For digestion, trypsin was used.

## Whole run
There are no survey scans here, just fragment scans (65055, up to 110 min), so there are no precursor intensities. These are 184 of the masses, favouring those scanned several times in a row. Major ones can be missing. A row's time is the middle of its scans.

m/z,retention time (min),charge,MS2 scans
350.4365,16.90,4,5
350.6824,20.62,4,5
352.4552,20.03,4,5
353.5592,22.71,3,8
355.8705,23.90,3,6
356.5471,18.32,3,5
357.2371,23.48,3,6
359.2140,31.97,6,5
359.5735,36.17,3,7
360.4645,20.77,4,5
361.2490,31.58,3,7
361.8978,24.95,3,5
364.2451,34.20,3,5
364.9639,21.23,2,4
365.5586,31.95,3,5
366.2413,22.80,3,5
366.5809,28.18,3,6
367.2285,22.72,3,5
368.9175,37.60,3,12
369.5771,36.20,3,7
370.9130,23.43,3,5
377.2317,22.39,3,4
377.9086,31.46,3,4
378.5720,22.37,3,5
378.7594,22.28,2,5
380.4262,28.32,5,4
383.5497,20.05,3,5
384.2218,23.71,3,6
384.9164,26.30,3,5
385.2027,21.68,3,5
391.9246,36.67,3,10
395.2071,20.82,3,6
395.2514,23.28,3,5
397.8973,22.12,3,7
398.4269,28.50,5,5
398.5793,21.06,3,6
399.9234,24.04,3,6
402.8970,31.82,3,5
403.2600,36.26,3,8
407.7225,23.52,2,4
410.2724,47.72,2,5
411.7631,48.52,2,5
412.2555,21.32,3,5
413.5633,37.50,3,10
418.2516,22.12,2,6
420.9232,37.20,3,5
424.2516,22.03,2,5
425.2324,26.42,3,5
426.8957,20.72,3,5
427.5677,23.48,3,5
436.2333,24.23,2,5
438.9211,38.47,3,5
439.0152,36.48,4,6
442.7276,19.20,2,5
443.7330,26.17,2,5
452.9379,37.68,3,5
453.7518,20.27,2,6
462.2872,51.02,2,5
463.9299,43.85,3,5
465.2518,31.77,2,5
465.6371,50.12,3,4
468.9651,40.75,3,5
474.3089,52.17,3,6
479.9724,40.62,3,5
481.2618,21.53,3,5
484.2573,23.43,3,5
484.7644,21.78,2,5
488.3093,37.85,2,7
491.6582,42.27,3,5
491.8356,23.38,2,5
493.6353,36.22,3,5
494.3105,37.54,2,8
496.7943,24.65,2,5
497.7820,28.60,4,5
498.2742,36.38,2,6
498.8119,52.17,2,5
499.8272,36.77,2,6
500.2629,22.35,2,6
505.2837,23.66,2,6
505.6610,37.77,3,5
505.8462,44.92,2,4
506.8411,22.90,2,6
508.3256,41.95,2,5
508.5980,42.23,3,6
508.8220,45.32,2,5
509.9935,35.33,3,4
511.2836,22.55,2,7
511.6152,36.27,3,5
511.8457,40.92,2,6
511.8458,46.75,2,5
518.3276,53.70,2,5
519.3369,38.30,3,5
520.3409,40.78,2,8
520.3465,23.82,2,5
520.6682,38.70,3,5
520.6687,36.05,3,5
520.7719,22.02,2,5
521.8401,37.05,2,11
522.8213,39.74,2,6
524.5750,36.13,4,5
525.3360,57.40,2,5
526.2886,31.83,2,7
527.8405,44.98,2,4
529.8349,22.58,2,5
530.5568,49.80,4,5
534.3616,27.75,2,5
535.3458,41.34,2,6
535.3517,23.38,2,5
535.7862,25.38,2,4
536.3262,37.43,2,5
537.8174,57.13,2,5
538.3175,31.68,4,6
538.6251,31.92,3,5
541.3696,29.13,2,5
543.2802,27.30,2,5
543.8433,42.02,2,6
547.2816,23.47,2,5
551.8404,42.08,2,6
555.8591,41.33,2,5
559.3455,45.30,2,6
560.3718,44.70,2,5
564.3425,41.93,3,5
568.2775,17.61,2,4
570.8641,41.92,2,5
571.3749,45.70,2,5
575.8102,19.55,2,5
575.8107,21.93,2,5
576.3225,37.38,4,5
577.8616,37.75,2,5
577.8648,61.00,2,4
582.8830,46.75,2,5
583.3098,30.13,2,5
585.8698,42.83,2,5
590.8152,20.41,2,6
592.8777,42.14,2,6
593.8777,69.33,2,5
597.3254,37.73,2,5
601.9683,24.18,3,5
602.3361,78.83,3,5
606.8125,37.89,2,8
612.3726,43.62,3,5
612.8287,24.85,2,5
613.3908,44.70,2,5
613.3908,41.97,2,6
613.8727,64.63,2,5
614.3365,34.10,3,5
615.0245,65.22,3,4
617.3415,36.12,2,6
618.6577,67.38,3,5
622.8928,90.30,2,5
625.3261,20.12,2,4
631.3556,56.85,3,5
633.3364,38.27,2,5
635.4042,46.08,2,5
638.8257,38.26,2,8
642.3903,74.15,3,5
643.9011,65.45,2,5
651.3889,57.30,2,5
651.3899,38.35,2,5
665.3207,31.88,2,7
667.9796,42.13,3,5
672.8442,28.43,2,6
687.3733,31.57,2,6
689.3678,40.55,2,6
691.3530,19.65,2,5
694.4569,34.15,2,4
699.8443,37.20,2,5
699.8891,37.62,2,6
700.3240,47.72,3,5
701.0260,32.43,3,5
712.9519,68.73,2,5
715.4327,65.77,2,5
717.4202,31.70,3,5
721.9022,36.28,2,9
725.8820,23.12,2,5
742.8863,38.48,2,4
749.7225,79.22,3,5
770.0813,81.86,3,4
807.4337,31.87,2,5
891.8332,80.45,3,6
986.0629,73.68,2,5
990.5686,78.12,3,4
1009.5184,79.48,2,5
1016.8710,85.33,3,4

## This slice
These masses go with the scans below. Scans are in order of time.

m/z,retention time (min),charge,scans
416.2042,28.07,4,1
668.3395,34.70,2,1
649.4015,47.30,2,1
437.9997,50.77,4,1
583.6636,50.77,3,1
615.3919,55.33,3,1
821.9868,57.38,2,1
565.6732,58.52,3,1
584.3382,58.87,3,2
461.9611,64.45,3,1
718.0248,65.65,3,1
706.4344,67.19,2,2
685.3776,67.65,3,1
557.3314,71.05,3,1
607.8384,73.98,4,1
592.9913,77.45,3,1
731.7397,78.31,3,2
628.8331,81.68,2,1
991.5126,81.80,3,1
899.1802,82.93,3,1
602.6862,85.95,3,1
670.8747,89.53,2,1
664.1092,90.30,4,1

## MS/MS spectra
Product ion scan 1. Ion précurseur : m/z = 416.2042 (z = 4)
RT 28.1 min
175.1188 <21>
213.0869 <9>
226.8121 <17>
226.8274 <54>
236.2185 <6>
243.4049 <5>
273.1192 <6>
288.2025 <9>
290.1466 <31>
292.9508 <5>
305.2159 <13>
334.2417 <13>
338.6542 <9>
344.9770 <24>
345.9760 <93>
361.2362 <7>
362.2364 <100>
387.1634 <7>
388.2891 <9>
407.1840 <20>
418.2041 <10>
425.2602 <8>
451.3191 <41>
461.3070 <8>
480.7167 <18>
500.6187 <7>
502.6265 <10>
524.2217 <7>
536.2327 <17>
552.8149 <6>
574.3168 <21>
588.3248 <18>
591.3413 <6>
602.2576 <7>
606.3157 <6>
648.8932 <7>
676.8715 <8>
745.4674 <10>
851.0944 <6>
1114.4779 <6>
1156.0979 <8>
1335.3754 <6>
Ions assigned:
* 175.1188 = y1 +R
* 290.1466 = y2 +D
* 338.6542 = y5^2 +DRD
* 407.1840 = y6^2 +H
* 480.7167 = y7^2 +F
* 602.2576 = y9^2 +DQ
* 362.2364 = b1 +[TMTpro]-G
* 574.3168 = b3 +PD
* 273.1192 = y2-17
* 387.1634 = y3-18
* 536.2327 = y8-17^2
* 334.2417 = a1
* 524.2217 = int HDRD
* 305.2159 = intact tag
Putative peptide: [TMTpro]-GPDQFHDRDDR
Estimated confidence: 99%

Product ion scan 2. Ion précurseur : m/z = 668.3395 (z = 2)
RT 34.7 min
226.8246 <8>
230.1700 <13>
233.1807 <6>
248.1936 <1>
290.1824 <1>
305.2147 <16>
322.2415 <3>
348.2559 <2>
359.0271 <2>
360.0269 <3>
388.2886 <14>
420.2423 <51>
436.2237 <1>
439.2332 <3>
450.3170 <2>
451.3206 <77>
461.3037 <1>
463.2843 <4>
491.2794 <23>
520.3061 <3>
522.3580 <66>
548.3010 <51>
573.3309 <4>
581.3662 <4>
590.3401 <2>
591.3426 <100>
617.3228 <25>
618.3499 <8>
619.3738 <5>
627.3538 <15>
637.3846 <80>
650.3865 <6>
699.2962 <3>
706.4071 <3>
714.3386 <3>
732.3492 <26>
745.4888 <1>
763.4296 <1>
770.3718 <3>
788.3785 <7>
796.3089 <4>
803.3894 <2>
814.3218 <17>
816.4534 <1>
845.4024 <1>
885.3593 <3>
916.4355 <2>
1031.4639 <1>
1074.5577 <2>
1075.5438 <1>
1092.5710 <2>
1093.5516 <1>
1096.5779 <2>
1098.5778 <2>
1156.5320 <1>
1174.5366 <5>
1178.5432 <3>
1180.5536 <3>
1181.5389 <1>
Ions assigned:
* 451.3206 = y1 +K[TMTpro]
* 522.3580 = y2 +A
* 637.3846 = y3 +D
* 788.3785 = y4 +C[Trioxidation]
* 845.4024 = y5 +G
* 916.4355 = y6 +A
* 420.2423 = b1 +[TMTpro]-D
* 491.2794 = b2 +A
* 548.3010 = b3 +G
* 699.2962 = b4 +C[Trioxidation]
* 814.3218 = b5 +D
* 885.3593 = b6 +A
* 619.3738 = y3-18
* 770.3718 = y4-18
* 796.3089 = b5-18
* 463.2843 = a2
* 520.3061 = a3
* 305.2147 = intact tag
Putative peptide: [TMTpro]-DAGC[Trioxidation]DAK[TMTpro]
Estimated confidence: 90%

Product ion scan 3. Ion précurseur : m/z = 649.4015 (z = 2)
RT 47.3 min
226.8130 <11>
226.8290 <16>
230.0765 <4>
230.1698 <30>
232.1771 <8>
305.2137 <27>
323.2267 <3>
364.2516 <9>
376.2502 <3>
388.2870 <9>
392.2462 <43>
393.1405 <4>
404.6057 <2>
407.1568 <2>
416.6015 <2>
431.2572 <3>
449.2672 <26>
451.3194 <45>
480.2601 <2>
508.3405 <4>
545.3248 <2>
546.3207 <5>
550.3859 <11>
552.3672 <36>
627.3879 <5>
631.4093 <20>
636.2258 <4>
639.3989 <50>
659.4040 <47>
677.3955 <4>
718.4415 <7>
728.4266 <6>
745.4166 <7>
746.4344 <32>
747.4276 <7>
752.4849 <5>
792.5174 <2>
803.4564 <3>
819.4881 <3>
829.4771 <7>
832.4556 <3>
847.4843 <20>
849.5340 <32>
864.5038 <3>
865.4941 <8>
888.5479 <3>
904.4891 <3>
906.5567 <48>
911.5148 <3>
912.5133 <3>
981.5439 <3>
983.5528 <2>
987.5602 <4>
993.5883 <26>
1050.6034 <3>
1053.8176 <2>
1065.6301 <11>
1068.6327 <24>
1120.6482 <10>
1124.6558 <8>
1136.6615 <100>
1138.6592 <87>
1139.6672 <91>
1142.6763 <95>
Ions assigned:
* 451.3194 = y1 +K[TMTpro]
* 552.3672 = y2 +T
* 639.3989 = y3 +S
* 752.4849 = y4 +L
* 849.5340 = y5 +P
* 906.5567 = y6 +G
* 392.2462 = b1 +[TMTpro]-S
* 449.2672 = b2 +G
* 546.3207 = b3 +P
* 659.4040 = b4 +L
* 746.4344 = b5 +S
* 847.4843 = b6 +T
* 888.5479 = y6-18
* 431.2572 = b2-18
* 728.4266 = b5-18
* 829.4771 = b6-18
* 364.2516 = a1
* 631.4093 = a4
* 718.4415 = a5
* 819.4881 = a6
* 305.2137 = intact tag
Putative peptide: [TMTpro]-SGPLSTK[TMTpro]
Estimated confidence: 99%

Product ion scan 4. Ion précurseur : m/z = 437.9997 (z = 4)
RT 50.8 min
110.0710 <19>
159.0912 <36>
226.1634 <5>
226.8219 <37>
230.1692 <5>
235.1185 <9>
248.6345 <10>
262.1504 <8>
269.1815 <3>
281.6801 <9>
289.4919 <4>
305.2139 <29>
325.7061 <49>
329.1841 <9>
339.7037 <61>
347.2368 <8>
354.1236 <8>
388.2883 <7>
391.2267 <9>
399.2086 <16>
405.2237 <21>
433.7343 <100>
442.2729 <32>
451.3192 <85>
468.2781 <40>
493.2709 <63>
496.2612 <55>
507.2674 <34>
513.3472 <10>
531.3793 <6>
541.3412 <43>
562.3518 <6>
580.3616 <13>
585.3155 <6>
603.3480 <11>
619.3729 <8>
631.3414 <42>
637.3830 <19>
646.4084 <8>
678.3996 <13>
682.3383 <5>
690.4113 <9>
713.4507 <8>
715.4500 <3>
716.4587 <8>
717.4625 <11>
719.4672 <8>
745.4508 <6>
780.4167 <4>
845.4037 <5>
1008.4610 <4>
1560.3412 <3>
Ions assigned:
* 451.3192 = y1 +K[TMTpro]
* 226.1634 = y1^2
* 580.3616 = y2 +E
* 637.3830 = y3 +G
* 442.2729 = b1 +[TMTpro]-H
* 541.3412 = b2 +V
* 678.3996 = b3 +H
* 339.7037 = b3^2
* 405.2237 = b4^2 +M
* 433.7343 = b5^2 +G
* 289.4919 = b5^3
* 507.2674 = b6^2 +F
* 585.3155 = b8^2 +VG
* 562.3518 = y2-18
* 281.6801 = y2-18^2
* 619.3729 = y3-18
* 513.3472 = a2
* 110.0710 = immonium H
* 305.2139 = intact tag
Putative peptide: [TMTpro]-HVHMGFVGEK[TMTpro]
Estimated confidence: 99%
Probably mixed in: [TMTpro]-YYWPHSR/3 at m/z 438.23, with y2 262.1504, y3 399.2086, y4 496.2612, b2 631.3414, y5 682.3383, y6 845.4037

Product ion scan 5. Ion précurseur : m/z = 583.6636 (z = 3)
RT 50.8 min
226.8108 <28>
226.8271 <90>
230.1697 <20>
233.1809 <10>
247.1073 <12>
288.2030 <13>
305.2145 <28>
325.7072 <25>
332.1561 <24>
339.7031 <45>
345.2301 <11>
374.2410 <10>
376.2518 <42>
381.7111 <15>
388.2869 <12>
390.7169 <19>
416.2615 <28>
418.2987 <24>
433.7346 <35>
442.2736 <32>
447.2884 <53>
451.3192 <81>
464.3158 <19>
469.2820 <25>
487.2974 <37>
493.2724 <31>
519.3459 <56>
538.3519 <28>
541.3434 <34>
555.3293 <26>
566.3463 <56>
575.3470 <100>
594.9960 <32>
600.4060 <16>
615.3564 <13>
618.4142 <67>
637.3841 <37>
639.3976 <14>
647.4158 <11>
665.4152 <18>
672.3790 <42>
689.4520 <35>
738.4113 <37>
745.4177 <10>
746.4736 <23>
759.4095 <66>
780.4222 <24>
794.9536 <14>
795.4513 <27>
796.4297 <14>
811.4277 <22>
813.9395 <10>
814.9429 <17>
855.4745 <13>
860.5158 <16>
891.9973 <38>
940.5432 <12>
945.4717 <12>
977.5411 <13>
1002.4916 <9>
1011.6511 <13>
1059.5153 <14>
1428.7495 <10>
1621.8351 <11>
The same neutral mass as scan 4, at another charge and at about the same time. Shared peaks include that scan's b1, b2, b3^2, b5^2, y1 and y3.
Ions assigned:
* 451.3192 = y1 +K[TMTpro]
* 637.3841 = y3 +GE
* 940.5432 = y6 +GFV
* 442.2736 = b1 +[TMTpro]-H
* 541.3434 = b2 +V
* 339.7031 = b3^2 +H
* 433.7346 = b5^2 +MG
* 305.2145 = intact tag
Putative peptide: [TMTpro]-HVHMGFVGEK[TMTpro]
Estimated confidence: 95%
Probably mixed in: [TMTpro]-ITVAGGGESGQAGAIR/3 at m/z 583.32, with y2 288.2030, y4 416.2615, y5 487.2974, b2 519.3459, y6 615.3564, b3 618.4142, y7 672.3790, b4 689.4520, b5 746.4736, y8 759.4095, b7 860.5158, y10 945.4717, y11 1002.4916, y12 1059.5153

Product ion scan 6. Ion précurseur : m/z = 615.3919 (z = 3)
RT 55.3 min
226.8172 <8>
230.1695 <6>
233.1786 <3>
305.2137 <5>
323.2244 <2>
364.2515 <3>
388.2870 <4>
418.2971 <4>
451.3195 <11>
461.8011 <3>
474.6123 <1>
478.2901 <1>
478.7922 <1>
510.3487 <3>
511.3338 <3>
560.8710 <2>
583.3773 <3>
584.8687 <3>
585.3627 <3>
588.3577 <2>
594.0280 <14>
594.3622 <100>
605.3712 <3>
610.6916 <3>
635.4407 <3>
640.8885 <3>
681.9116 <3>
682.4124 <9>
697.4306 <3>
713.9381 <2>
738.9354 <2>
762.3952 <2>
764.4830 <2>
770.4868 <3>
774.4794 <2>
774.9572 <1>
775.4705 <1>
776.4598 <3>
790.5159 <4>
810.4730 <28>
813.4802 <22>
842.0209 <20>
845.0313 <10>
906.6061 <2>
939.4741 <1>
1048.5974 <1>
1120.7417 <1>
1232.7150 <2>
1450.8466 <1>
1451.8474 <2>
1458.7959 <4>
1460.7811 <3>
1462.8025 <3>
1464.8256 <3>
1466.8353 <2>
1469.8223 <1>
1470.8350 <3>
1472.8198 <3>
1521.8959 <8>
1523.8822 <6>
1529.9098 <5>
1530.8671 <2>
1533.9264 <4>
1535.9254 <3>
Ions assigned:
* 451.3195 = y1 +K[TMTpro]
* 635.4407 = y3 +AI
* 764.4830 = y4 +E
* 713.9381 = y7^2 +TK[TMTpro]E
* 418.2971 = b1 +[TMTpro]-L
* 605.3712 = b5^2
* 640.8885 = b6^2 +A
* 697.4306 = b7^2 +I
* 305.2137 = intact tag
Putative peptide: [TMTpro]-LTK[TMTpro]EEAIK[TMTpro]
Estimated confidence: 90%

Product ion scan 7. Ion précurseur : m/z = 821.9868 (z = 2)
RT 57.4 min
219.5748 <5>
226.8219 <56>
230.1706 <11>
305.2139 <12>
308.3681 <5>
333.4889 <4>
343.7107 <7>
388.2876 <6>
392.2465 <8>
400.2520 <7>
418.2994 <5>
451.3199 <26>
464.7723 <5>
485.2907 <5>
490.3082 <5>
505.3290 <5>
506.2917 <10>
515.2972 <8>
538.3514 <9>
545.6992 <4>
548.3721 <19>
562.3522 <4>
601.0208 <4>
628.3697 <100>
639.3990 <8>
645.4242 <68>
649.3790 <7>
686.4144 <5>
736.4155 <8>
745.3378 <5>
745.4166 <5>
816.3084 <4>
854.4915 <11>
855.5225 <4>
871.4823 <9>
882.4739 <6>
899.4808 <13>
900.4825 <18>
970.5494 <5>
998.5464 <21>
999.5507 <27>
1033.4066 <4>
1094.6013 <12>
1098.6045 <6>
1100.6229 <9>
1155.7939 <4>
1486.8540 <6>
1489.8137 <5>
Ions assigned:
* 451.3199 = y1 +K[TMTpro]
* 548.3721 = y2 +P
* 645.4242 = y3 +P
* 392.2465 = b1 +[TMTpro]-S
* 505.3290 = b2 +L
* 562.3522 = b3 +G
* 649.3790 = b4 +S
* 736.4155 = b5 +S
* 899.4808 = b6 +Y
* 998.5464 = b7 +V
* 871.4823 = a6
* 970.5494 = a7
* 305.2139 = intact tag
Putative peptide: [TMTpro]-SLGSSYVPPK[TMTpro]
Estimated confidence: 99%

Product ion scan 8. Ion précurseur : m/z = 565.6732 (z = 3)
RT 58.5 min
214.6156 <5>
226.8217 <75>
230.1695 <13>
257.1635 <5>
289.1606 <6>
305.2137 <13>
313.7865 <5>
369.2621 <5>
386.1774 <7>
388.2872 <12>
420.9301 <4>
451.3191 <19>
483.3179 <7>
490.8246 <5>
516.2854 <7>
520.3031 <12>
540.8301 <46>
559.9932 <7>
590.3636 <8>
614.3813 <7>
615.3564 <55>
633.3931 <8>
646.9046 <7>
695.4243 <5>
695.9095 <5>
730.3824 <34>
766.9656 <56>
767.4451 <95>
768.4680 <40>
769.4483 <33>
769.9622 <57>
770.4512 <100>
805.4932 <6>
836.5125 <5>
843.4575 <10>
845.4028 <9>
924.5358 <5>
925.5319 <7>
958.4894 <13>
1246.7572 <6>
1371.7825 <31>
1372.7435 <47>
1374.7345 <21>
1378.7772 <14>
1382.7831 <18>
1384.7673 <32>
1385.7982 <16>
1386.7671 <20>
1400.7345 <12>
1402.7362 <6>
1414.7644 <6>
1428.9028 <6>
Ions assigned:
* 289.1606 = y2 +NR
* 516.2854 = y4 +LN
* 615.3564 = y5 +V
* 730.3824 = y6 +D
* 845.4028 = y7 +D
* 958.4894 = y8 +L
* 369.2621 = b1^2 +[TMTpro]-K[TMTpro]
* 483.3179 = b3^2 +LD
* 540.8301 = b4^2 +D
* 590.3636 = b5^2 +V
* 646.9046 = b6^2 +L
* 386.1774 = y3-17
* 559.9932 = p-17^3
* 305.2137 = intact tag
Putative peptide: [TMTpro]-K[TMTpro]LDDVLNNR
Estimated confidence: 99%

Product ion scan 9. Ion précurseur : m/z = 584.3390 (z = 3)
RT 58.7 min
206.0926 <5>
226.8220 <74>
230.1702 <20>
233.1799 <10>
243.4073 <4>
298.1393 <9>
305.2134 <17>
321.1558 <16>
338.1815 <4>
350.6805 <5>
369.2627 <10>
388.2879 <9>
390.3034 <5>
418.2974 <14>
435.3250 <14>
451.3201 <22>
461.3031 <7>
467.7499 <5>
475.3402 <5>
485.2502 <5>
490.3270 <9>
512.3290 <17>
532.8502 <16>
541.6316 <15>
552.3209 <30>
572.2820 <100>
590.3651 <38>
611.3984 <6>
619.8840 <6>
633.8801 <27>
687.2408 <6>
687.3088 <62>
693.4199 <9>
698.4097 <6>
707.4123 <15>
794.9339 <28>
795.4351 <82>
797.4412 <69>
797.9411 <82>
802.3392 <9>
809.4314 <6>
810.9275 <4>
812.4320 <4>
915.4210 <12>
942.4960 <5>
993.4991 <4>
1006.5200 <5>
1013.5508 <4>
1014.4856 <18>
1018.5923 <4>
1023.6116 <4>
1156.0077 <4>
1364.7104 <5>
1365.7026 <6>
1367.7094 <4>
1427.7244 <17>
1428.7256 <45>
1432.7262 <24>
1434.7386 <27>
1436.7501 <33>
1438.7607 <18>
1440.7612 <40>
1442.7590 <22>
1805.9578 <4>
Ions assigned:
* 338.1815 = y2 +YR
* 485.2502 = y3 +F
* 572.2820 = y4 +S
* 687.3088 = y5 +D
* 802.3392 = y6 +D
* 915.4210 = y7 +I
* 1014.4856 = y8 +V
* 369.2627 = b1^2 +[TMTpro]-K[TMTpro]
* 475.3402 = b3^2 +VI
* 532.8502 = b4^2 +D
* 590.3651 = b5^2 +D
* 633.8801 = b6^2 +S
* 707.4123 = b7^2 +F
* 321.1558 = y2-17
* 698.4097 = b7-18^2
* 305.2134 = intact tag
Putative peptide: [TMTpro]-K[TMTpro]VIDDSFYR
Estimated confidence: 99%

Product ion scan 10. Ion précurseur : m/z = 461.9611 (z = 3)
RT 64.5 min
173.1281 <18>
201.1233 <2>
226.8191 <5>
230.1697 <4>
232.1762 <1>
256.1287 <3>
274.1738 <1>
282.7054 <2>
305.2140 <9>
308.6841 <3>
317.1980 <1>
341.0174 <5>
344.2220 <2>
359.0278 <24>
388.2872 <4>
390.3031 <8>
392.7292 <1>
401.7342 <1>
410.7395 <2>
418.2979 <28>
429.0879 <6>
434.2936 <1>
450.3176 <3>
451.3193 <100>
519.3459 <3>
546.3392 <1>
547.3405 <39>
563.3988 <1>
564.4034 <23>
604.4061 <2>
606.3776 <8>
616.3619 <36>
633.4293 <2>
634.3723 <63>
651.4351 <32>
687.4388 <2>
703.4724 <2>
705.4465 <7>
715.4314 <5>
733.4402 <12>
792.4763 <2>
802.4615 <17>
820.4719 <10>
Ions assigned:
* 451.3193 = y1 +K[TMTpro]
* 564.4034 = y2 +L
* 282.7054 = y2^2
* 651.4351 = y3 +S
* 418.2979 = b1 +[TMTpro]-I
* 547.3405 = b2 +E
* 634.3723 = b3 +S
* 733.4402 = b4 +V
* 820.4719 = b5 +S
* 434.2936 = y1-17
* 633.4293 = y3-18
* 616.3619 = b3-18
* 715.4314 = b4-18
* 802.4615 = b5-18
* 390.3031 = a1
* 519.3459 = a2
* 606.3776 = a3
* 705.4465 = a4
* 792.4763 = a5
* 173.1281 = int SL-28
* 201.1233 = int SL
* 305.2140 = intact tag
Putative peptide: [TMTpro]-IESVSLK[TMTpro]
Estimated confidence: 99%

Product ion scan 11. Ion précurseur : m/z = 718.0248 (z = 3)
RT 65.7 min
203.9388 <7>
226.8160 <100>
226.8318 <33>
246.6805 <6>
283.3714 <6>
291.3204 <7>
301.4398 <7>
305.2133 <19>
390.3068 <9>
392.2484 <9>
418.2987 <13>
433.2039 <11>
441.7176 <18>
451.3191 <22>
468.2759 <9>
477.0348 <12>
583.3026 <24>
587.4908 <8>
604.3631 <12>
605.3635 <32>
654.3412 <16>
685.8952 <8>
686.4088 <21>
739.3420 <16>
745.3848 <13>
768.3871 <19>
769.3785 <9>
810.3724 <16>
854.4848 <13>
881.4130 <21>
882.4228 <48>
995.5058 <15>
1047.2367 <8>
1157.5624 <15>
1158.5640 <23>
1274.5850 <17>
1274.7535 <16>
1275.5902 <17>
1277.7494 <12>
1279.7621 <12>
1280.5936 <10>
Ions assigned:
* 739.3420 = y6
* 810.3724 = y7 +A
* 881.4130 = y8 +A
* 1157.5624 = y10 +YL
* 468.2759 = b1 +[TMTpro]-Y
* 583.3026 = b2 +D
* 654.3412 = b3 +A
* 768.3871 = b4 +N
* 882.4228 = b5 +N
* 995.5058 = b6 +I
* 1158.5640 = b7 +Y
* 305.2133 = intact tag
Putative peptide: [TMTpro]-YDANNIYLAANYGETR
Estimated confidence: 99%

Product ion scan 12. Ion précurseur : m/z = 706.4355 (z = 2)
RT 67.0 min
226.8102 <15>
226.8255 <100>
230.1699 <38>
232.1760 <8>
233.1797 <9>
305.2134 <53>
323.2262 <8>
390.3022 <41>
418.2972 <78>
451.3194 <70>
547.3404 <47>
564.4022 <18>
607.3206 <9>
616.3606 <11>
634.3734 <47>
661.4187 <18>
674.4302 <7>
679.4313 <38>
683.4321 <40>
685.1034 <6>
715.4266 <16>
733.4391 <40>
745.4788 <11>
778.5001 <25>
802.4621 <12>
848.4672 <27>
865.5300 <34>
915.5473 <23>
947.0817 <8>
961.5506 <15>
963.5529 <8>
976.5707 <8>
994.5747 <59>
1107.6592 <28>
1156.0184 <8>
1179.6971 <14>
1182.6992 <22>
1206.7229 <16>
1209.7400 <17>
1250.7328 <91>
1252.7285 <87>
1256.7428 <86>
Compared with scan 10, this peptide measures about 27.99 Da heavier. The peaks in common include that scan's b1, b2, b3, b4, y1 and y2. Shifted by that mass: that scan's b5 to 848.4672, y3 to 679.4313.
Ions assigned:
* 451.3194 = y1 +K[TMTpro]
* 564.4022 = y2 +L
* 679.4313 = y3 +S[Formyl]
* 778.5001 = y4 +V
* 865.5300 = y5 +S
* 994.5747 = y6 +E
* 418.2972 = b1 +[TMTpro]-I
* 547.3404 = b2 +E
* 634.3734 = b3 +S
* 733.4391 = b4 +V
* 848.4672 = b5 +S[Formyl]
* 961.5506 = b6 +L
* 661.4187 = y3-18
* 976.5707 = y6-18
* 616.3606 = b3-18
* 715.4266 = b4-18
* 390.3022 = a1
* 305.2134 = intact tag
Putative peptide: [TMTpro]-IESVS[Formyl]LK[TMTpro]
Estimated confidence: 90%

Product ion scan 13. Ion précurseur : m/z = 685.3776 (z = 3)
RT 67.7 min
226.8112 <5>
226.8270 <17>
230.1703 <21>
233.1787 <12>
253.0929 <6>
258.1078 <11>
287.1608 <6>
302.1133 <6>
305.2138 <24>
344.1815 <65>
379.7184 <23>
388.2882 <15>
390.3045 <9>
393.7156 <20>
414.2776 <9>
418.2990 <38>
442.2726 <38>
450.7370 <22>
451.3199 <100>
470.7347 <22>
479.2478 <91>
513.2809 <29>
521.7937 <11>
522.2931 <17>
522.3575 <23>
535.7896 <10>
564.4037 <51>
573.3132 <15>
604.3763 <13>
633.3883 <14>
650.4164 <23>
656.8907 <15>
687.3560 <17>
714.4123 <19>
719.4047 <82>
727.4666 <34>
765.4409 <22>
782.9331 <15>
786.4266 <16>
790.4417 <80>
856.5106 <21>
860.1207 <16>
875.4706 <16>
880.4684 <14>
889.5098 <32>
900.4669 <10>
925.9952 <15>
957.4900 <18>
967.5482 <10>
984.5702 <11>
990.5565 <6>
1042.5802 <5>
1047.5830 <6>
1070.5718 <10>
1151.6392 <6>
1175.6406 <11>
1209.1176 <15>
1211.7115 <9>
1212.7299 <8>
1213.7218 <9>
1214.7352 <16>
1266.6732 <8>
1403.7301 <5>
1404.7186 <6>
Ions assigned:
* 451.3199 = y1 +K[TMTpro]
* 564.4037 = y2 +L
* 727.4666 = y3 +Y
* 856.5106 = y4 +E
* 984.5702 = y5 +Q
* 442.2726 = b1 +[TMTpro]-H
* 573.3132 = b2 +M
* 287.1608 = b2^2
* 687.3560 = b3 +N
* 344.1815 = b3^2
* 786.4266 = b4 +V
* 393.7156 = b4^2
* 900.4669 = b5 +N
* 450.7370 = b5^2
* 957.4900 = b6 +G
* 479.2478 = b6^2
* 1070.5718 = b7 +I
* 535.7896 = b7^2
* 967.5482 = y5-17
* 470.7347 = b6-17^2
* 414.2776 = a1
* 1042.5802 = a7
* 258.1078 = int QE
* 305.2138 = intact tag
Putative peptide: [TMTpro]-HMNVNGIQEYLK[TMTpro]
Estimated confidence: 90%

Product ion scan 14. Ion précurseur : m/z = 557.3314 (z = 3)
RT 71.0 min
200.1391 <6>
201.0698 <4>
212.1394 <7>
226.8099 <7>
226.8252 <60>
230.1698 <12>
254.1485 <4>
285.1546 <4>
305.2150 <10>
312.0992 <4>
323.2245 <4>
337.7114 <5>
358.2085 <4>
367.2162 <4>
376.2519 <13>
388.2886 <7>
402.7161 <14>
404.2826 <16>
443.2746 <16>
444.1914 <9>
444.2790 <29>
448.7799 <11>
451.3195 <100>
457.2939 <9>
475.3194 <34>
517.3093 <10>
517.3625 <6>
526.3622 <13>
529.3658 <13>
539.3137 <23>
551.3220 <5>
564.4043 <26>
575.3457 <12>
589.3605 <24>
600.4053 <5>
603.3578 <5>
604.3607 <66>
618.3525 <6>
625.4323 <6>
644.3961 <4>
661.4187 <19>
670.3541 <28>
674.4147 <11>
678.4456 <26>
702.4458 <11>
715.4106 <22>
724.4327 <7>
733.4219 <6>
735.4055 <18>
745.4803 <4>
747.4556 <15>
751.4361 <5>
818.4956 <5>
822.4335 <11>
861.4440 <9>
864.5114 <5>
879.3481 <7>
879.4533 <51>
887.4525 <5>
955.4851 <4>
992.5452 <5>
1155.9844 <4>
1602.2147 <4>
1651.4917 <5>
Ions assigned:
* 451.3195 = y1 +K[TMTpro]
* 564.4043 = y2 +L
* 678.4456 = y3 +N
* 376.2519 = b1 +[TMTpro]-A
* 475.3194 = b2 +V
* 604.3607 = b3 +E
* 735.4055 = b4 +M
* 822.4335 = b5 +S
* 879.4533 = b6 +G
* 992.5452 = b7 +L
* 661.4187 = y3-17
* 861.4440 = b6-18
* 551.3220 = p-18^3
* 285.1546 = int GLN
* 305.2150 = intact tag
Putative peptide: [TMTpro]-AVEMSGLNLK[TMTpro]
Estimated confidence: 99%

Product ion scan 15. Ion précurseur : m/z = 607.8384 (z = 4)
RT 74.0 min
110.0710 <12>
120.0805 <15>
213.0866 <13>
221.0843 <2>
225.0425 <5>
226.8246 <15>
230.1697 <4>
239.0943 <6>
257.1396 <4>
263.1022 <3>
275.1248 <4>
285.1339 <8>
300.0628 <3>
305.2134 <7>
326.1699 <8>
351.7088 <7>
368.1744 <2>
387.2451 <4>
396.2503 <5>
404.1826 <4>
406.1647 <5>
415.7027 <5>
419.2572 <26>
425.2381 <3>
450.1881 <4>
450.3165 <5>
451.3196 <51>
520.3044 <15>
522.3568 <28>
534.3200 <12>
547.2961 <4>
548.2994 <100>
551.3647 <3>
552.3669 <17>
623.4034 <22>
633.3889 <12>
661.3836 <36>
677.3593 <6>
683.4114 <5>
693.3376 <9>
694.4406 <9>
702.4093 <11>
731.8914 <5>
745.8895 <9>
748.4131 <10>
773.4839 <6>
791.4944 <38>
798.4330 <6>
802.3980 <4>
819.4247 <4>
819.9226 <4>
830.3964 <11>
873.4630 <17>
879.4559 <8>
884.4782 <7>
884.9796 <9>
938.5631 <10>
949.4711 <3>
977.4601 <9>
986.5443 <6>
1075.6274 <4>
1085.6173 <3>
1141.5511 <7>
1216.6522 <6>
Ions assigned:
* 451.3196 = y1 +K[TMTpro]
* 522.3568 = y2 +A
* 623.4034 = y3 +T
* 694.4406 = y4 +A
* 791.4944 = y5 +P
* 396.2503 = y5^2
* 938.5631 = y6 +F
* 1075.6274 = y7 +H
* 884.4782 = y13^2
* 419.2572 = b1 +[TMTpro]-N
* 548.2994 = b2 +E
* 661.3836 = b3 +L
* 873.4630 = b5 +PD
* 986.5443 = b6 +L
* 1085.6173 = b7 +V
* 1216.6522 = b8 +M
* 677.3593 = b9^2 +H
* 745.8895 = b10^2 +H
* 819.4247 = b11^2 +F
* 773.4839 = y5-18
* 387.2451 = y5-18^2
* 520.3044 = a2
* 633.3889 = a3
* 213.0866 = int PD
* 257.1396 = int HF-28
* 275.1248 = int HH
* 285.1339 = int HF
* 326.1699 = int LPD
* 368.1744 = int VMH
* 406.1647 = int MHH
* 425.2381 = int PDLV
* 693.3376 = int PDLVMH
* 110.0710 = immonium H
* 120.0805 = immonium F
* 305.2134 = intact tag
* 819.9226 = b11^2 13C
* 884.9796 = y13^2 13C
Putative peptide: [TMTpro]-NELPDLVMHHFPATAK[TMTpro]
Estimated confidence: 99%

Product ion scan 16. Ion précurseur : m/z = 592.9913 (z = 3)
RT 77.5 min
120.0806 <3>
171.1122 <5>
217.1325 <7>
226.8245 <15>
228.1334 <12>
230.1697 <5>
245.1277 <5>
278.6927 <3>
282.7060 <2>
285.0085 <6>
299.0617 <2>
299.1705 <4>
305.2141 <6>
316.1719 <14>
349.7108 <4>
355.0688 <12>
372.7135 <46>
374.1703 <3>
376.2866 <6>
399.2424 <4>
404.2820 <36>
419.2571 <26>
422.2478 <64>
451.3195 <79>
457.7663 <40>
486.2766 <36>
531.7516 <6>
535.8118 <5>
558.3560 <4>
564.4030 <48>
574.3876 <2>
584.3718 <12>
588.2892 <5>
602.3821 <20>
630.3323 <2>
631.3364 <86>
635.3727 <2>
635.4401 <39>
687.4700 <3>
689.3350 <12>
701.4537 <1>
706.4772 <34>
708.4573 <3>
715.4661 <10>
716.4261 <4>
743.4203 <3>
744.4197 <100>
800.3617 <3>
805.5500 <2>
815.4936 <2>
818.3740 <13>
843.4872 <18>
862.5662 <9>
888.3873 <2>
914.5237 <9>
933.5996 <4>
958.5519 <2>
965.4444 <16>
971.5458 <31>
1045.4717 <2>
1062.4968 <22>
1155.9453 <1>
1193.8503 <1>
Ions assigned:
* 588.2892 = y4
* 689.3350 = y5 +T
* 818.3740 = y6 +E
* 965.4444 = y7 +F
* 1062.4968 = y8 +P
* 531.7516 = y8^2
* 404.2820 = b1 +[TMTpro]-V
* 602.3821 = b3 +PT
* 715.4661 = b4 +L
* 800.3617 = y6-18
* 1045.4717 = y8-17
* 584.3718 = b3-18
* 376.2866 = a1
* 574.3876 = a3
* 687.4700 = a4
* 120.0806 = immonium F
* 305.2141 = intact tag
Putative peptide: [TMTpro]-VPTLPFETFHER
Estimated confidence: 99%
Probably mixed in: [TMTpro]-NPDIVAGVAALK[TMTpro]/3 at m/z 592.70, with y1 451.3195, y2 564.4030, b3 631.3364, y3 635.4401, y4 706.4772, b4 744.4197, y5 805.5500, b5 843.4872, y6 862.5662, b6 914.5237, y7 933.5996, b7 971.5458

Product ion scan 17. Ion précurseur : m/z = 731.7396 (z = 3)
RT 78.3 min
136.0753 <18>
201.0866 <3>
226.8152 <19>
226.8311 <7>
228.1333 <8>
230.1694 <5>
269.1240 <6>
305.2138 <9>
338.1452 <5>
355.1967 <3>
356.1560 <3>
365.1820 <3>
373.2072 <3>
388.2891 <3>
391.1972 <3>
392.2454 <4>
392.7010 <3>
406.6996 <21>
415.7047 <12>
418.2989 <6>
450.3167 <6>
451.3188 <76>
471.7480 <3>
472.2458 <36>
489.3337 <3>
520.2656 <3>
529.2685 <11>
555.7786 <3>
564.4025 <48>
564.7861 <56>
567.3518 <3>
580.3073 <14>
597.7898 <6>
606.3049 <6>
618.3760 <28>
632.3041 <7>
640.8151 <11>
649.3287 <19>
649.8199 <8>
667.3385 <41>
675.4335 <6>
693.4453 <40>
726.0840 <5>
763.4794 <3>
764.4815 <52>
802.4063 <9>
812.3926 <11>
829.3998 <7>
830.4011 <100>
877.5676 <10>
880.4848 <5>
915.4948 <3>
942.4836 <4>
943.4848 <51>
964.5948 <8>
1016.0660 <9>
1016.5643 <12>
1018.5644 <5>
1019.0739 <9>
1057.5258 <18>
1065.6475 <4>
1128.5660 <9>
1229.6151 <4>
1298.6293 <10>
Ions assigned:
* 451.3188 = y1 +K[TMTpro]
* 564.4025 = y2 +I
* 693.4453 = y3 +E
* 764.4815 = y4 +A
* 877.5676 = y5 +I
* 964.5948 = y6 +S
* 1065.6475 = y7 +T
* 392.2454 = b1 +[TMTpro]-S
* 580.3073 = b3 +GM
* 667.3385 = b4 +S
* 830.4011 = b5 +Y
* 943.4848 = b6 +I
* 1057.5258 = b7 +N
* 1128.5660 = b8 +A
* 1229.6151 = b9 +T
* 675.4335 = y3-18
* 649.3287 = b4-18
* 812.3926 = b5-18
* 1298.6293 = b10-18
* 802.4063 = a5
* 915.4948 = a6
* 201.0866 = int AE
* 228.1333 = int IN
* 373.2072 = int ATSI
* 391.1972 = int YIN
* 136.0753 = immonium Y
* 305.2138 = intact tag
Putative peptide: [TMTpro]-SGMSYINATSIAEIK[TMTpro]
Estimated confidence: 99%

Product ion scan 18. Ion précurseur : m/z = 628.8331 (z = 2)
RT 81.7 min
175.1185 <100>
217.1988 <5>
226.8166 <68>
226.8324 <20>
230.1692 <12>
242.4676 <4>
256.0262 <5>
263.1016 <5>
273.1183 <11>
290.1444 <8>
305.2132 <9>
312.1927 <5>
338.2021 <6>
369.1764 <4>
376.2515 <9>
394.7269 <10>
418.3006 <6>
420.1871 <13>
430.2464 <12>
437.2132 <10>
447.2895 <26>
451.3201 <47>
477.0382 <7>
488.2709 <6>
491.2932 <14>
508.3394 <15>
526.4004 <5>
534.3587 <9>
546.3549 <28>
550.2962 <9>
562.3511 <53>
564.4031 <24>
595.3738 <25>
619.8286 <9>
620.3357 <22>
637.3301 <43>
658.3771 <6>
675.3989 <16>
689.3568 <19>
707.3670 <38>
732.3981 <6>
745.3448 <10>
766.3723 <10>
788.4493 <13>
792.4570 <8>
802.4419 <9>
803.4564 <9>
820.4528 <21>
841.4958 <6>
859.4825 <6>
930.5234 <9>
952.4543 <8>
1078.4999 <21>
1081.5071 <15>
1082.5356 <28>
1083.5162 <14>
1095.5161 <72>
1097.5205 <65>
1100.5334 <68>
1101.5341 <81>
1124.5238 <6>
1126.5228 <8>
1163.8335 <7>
Ions assigned:
* 175.1185 = y1 +R
* 290.1444 = y2 +D
* 437.2132 = y3 +F
* 550.2962 = y4 +L
* 637.3301 = y5 +S
* 766.3723 = y6 +E
* 491.2932 = b1 +[TMTpro]-W
* 620.3357 = b2 +E
* 707.3670 = b3 +S
* 820.4528 = b4 +L
* 1082.5356 = b6 +FD
* 273.1183 = y2-17
* 420.1871 = y3-17
* 689.3568 = b3-18
* 802.4419 = b4-18
* 792.4570 = a4
* 619.8286 = p-18^2
* 305.2132 = intact tag
Putative peptide: [TMTpro]-WESLFDR
Estimated confidence: 99%

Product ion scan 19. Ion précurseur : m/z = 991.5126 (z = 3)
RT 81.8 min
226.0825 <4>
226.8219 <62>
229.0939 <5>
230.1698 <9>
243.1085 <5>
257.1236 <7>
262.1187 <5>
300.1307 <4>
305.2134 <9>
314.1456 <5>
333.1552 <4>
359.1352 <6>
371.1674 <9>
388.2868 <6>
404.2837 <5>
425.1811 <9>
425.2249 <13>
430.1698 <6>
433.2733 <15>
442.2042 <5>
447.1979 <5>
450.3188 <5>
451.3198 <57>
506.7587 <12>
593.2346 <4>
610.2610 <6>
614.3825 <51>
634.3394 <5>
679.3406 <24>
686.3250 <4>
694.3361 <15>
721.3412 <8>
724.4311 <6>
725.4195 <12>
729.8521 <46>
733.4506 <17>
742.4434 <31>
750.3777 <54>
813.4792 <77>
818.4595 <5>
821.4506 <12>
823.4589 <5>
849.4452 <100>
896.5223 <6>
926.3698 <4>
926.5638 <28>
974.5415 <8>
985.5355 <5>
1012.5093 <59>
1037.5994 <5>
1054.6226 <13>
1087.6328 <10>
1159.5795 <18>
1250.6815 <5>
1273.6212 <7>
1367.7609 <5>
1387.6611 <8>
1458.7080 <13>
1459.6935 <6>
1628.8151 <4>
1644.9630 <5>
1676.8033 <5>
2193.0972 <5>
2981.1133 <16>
Ions assigned:
* 451.3198 = y1 +K[TMTpro]
* 614.3825 = y2 +Y
* 742.4434 = y3 +Q
* 813.4792 = y4 +A
* 926.5638 = y5 +I
* 1054.6226 = y6 +Q
* 1367.7609 = y9 +ANQ
* 433.2733 = b1 +[TMTpro]-Q
* 679.3406 = b3 +MD
* 750.3777 = b4 +A
* 849.4452 = b5 +V
* 1012.5093 = b6 +Y
* 1159.5795 = b7 +F
* 1273.6212 = b8 +N
* 1387.6611 = b9 +N
* 1458.7080 = b10 +A
* 1676.8033 = b12 +FA
* 724.4311 = y3-18
* 725.4195 = y3-17
* 1037.5994 = y6-17
* 821.4506 = a5
* 229.0939 = int NN
* 243.1085 = int NQ
* 257.1236 = int QQ
* 262.1187 = int FN
* 300.1307 = int NNA
* 314.1456 = int ANQ
* 333.1552 = int NAF
* 371.1674 = int NQQ
* 425.1811 = int YFN
* 442.2042 = int ANQQ
* 447.1979 = int FNNA
* 305.2134 = intact tag
Putative peptide: [TMTpro]-QMDAVYFNNAFANQQIAQYK[TMTpro]
Estimated confidence: 99%

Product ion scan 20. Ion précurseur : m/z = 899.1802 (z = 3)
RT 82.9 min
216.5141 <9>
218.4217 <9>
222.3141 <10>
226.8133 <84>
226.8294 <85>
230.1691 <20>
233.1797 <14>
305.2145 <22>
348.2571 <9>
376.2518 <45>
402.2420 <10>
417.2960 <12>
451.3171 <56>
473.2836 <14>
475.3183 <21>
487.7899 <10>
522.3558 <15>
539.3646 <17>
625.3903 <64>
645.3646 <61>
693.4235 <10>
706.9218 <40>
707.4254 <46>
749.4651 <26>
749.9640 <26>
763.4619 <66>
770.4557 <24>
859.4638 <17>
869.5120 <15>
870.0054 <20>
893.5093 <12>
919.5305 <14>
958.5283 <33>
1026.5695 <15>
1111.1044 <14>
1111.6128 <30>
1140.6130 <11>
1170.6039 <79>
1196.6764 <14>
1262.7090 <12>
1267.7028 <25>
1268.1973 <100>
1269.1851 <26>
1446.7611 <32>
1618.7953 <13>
Ions assigned:
* 402.2420 = y4
* 473.2836 = y5 +A
* 645.3646 = y7 +AT
* 859.4638 = y9 +VD
* 958.5283 = y10 +V
* 1170.6039 = y12 +PD
* 1446.7611 = y14 +YL
* 1618.7953 = y16 +GD
* 1111.1044 = y19^2 +GIK[TMTpro]
* 376.2518 = b1 +[TMTpro]-A
* 475.3183 = b2 +V
* 539.3646 = b5^2 +GIK[TMTpro]
* 625.3903 = b7^2 +GD
* 706.9218 = b8^2 +Y
* 763.4619 = b9^2 +L
* 869.5120 = b11^2 +PD
* 348.2571 = a1
* 893.5093 = p-17^3
* 305.2145 = intact tag
* 707.4254 = b8^2 13C
* 1111.6128 = y19^2 13C
Putative peptide: [TMTpro]-AVGIK[TMTpro]GDYLPDVVDATAGLGR
Estimated confidence: 99%

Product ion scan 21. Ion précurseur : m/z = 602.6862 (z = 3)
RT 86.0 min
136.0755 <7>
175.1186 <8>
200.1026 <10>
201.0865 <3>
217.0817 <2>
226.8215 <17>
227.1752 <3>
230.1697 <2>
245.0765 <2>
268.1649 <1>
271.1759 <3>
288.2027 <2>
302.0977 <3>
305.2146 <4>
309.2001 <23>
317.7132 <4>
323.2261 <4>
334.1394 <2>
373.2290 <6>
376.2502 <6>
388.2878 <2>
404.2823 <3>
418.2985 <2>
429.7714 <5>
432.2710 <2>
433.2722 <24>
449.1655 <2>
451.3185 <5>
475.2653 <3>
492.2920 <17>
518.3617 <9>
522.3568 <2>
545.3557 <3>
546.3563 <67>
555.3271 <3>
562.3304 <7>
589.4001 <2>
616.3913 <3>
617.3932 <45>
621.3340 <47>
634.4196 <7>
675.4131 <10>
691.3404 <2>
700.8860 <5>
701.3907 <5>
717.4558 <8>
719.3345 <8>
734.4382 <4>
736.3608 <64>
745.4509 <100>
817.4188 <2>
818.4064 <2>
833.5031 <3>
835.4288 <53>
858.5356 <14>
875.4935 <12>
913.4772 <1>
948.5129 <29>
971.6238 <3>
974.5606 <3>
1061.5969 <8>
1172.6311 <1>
Ions assigned:
* 175.1186 = y1 +R
* 288.2027 = y2 +I
* 492.2920 = y4 +GF
* 621.3340 = y5 +E
* 736.3608 = y6 +N[Deamidated]
* 835.4288 = y7 +V
* 948.5129 = y8 +L
* 1061.5969 = y9 +I
* 376.2502 = b1 +[TMTpro]-A
* 433.2722 = b2 +G
* 546.3563 = b3 +I
* 617.3932 = b4 +A
* 745.4509 = b5 +Q
* 858.5356 = b6 +I
* 971.6238 = b7 +L
* 271.1759 = y2-17
* 475.2653 = y4-17
* 719.3345 = y6-17
* 817.4188 = y7-18
* 818.4064 = y7-17
* 1172.6311 = y10-17
* 518.3617 = a3
* 589.4001 = a4
* 717.4558 = a5
* 200.1026 = int AQ
* 217.0817 = int N[Deamidated]E-28
* 227.1752 = int IL
* 245.0765 = int N[Deamidated]E
* 302.0977 = int N[Deamidated]EG
* 334.1394 = int EGF
* 449.1655 = int N[Deamidated]EGF
* 305.2146 = intact tag
Putative peptide: [TMTpro]-AGIAQILVN[Deamidated]EGFIR
Estimated confidence: 99%

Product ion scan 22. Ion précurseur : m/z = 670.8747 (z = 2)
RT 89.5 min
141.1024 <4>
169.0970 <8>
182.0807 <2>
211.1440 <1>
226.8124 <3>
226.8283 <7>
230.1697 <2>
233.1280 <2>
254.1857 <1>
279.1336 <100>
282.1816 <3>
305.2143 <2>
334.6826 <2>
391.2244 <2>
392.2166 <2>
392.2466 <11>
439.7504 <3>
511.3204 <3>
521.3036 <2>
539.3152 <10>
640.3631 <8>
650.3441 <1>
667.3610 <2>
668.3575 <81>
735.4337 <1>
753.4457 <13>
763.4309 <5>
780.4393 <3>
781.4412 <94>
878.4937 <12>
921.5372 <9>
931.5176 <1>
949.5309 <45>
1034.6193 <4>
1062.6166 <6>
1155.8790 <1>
Ions assigned:
* 182.0807 = y1 +Y
* 279.1336 = y2 +P
* 392.2166 = y3 +L
* 392.2466 = b1 +[TMTpro]-S
* 539.3152 = b2 +F
* 668.3575 = b3 +E
* 781.4412 = b4 +L
* 878.4937 = b5 +P
* 949.5309 = b6 +A
* 1062.6166 = b7 +L
* 521.3036 = b2-18
* 650.3441 = b3-18
* 763.4309 = b4-18
* 931.5176 = b6-18
* 511.3204 = a2
* 640.3631 = a3
* 753.4457 = a4
* 921.5372 = a6
* 1034.6193 = a7
* 141.1024 = int PA-28
* 169.0970 = int PA
* 211.1440 = int LP
* 282.1816 = int LPA
* 305.2143 = intact tag
Putative peptide: [TMTpro]-SFELPALPY
Estimated confidence: 99%

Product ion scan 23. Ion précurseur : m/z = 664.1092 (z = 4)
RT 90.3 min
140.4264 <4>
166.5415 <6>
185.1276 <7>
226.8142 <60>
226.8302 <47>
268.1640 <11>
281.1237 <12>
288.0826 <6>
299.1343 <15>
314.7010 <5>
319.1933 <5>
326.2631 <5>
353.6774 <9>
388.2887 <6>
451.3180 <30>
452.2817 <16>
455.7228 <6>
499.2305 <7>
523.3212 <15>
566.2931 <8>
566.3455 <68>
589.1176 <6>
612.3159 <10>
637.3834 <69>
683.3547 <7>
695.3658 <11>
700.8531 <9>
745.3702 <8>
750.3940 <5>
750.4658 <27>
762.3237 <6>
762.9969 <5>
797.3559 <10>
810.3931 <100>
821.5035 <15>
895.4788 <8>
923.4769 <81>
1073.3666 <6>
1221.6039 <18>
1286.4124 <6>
Ions assigned:
* 451.3180 = y1 +K[TMTpro]
* 566.3455 = y2 +D
* 637.3834 = y3 +A
* 319.1933 = y3^2
* 750.4658 = y4 +I
* 821.5035 = y5 +A
* 452.2817 = b1 +[TMTpro]-F
* 523.3212 = b2 +A
* 695.3658 = b4 +GD
* 810.3931 = b5 +D
* 923.4769 = b6 +L
* 1221.6039 = b9 +PSN
* 895.4788 = a6
* 185.1276 = int AL
* 268.1640 = int PVA
* 281.1237 = int PSN-18
* 288.0826 = int GDD
* 299.1343 = int PSN
* 499.2305 = int PVAC[Carbamidomethyl]A
* 566.2931 = int PSNPVA
* 612.3159 = int PVAC[Carbamidomethyl]AL
Putative peptide: [TMTpro]-FAGDDLPSNPVAC[Carbamidomethyl]ALAIADK[TMTpro]
Estimated confidence: 99%

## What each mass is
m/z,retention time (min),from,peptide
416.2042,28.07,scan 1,[TMTpro]-GPDQFHDRDDR
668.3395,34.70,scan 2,[TMTpro]-DAGC[Trioxidation]DAK[TMTpro]
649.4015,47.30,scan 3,[TMTpro]-SGPLSTK[TMTpro]
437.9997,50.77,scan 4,[TMTpro]-HVHMGFVGEK[TMTpro]
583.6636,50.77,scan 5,[TMTpro]-HVHMGFVGEK[TMTpro]
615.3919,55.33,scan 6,[TMTpro]-LTK[TMTpro]EEAIK[TMTpro]
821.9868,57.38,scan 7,[TMTpro]-SLGSSYVPPK[TMTpro]
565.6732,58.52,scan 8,[TMTpro]-K[TMTpro]LDDVLNNR
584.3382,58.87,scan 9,[TMTpro]-K[TMTpro]VIDDSFYR
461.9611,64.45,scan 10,[TMTpro]-IESVSLK[TMTpro]
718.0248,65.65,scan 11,[TMTpro]-YDANNIYLAANYGETR
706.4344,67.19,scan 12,[TMTpro]-IESVS[Formyl]LK[TMTpro]
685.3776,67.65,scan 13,[TMTpro]-HMNVNGIQEYLK[TMTpro]
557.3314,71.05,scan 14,[TMTpro]-AVEMSGLNLK[TMTpro]
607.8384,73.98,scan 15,[TMTpro]-NELPDLVMHHFPATAK[TMTpro]
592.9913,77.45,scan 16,[TMTpro]-VPTLPFETFHER
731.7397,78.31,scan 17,[TMTpro]-SGMSYINATSIAEIK[TMTpro]
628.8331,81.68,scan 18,[TMTpro]-WESLFDR
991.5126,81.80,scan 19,[TMTpro]-QMDAVYFNNAFANQQIAQYK[TMTpro]
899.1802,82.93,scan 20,[TMTpro]-AVGIK[TMTpro]GDYLPDVVDATAGLGR
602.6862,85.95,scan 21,[TMTpro]-AGIAQILVN[Deamidated]EGFIR
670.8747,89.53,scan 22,[TMTpro]-SFELPALPY
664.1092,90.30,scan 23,[TMTpro]-FAGDDLPSNPVAC[Carbamidomethyl]ALAIADK[TMTpro]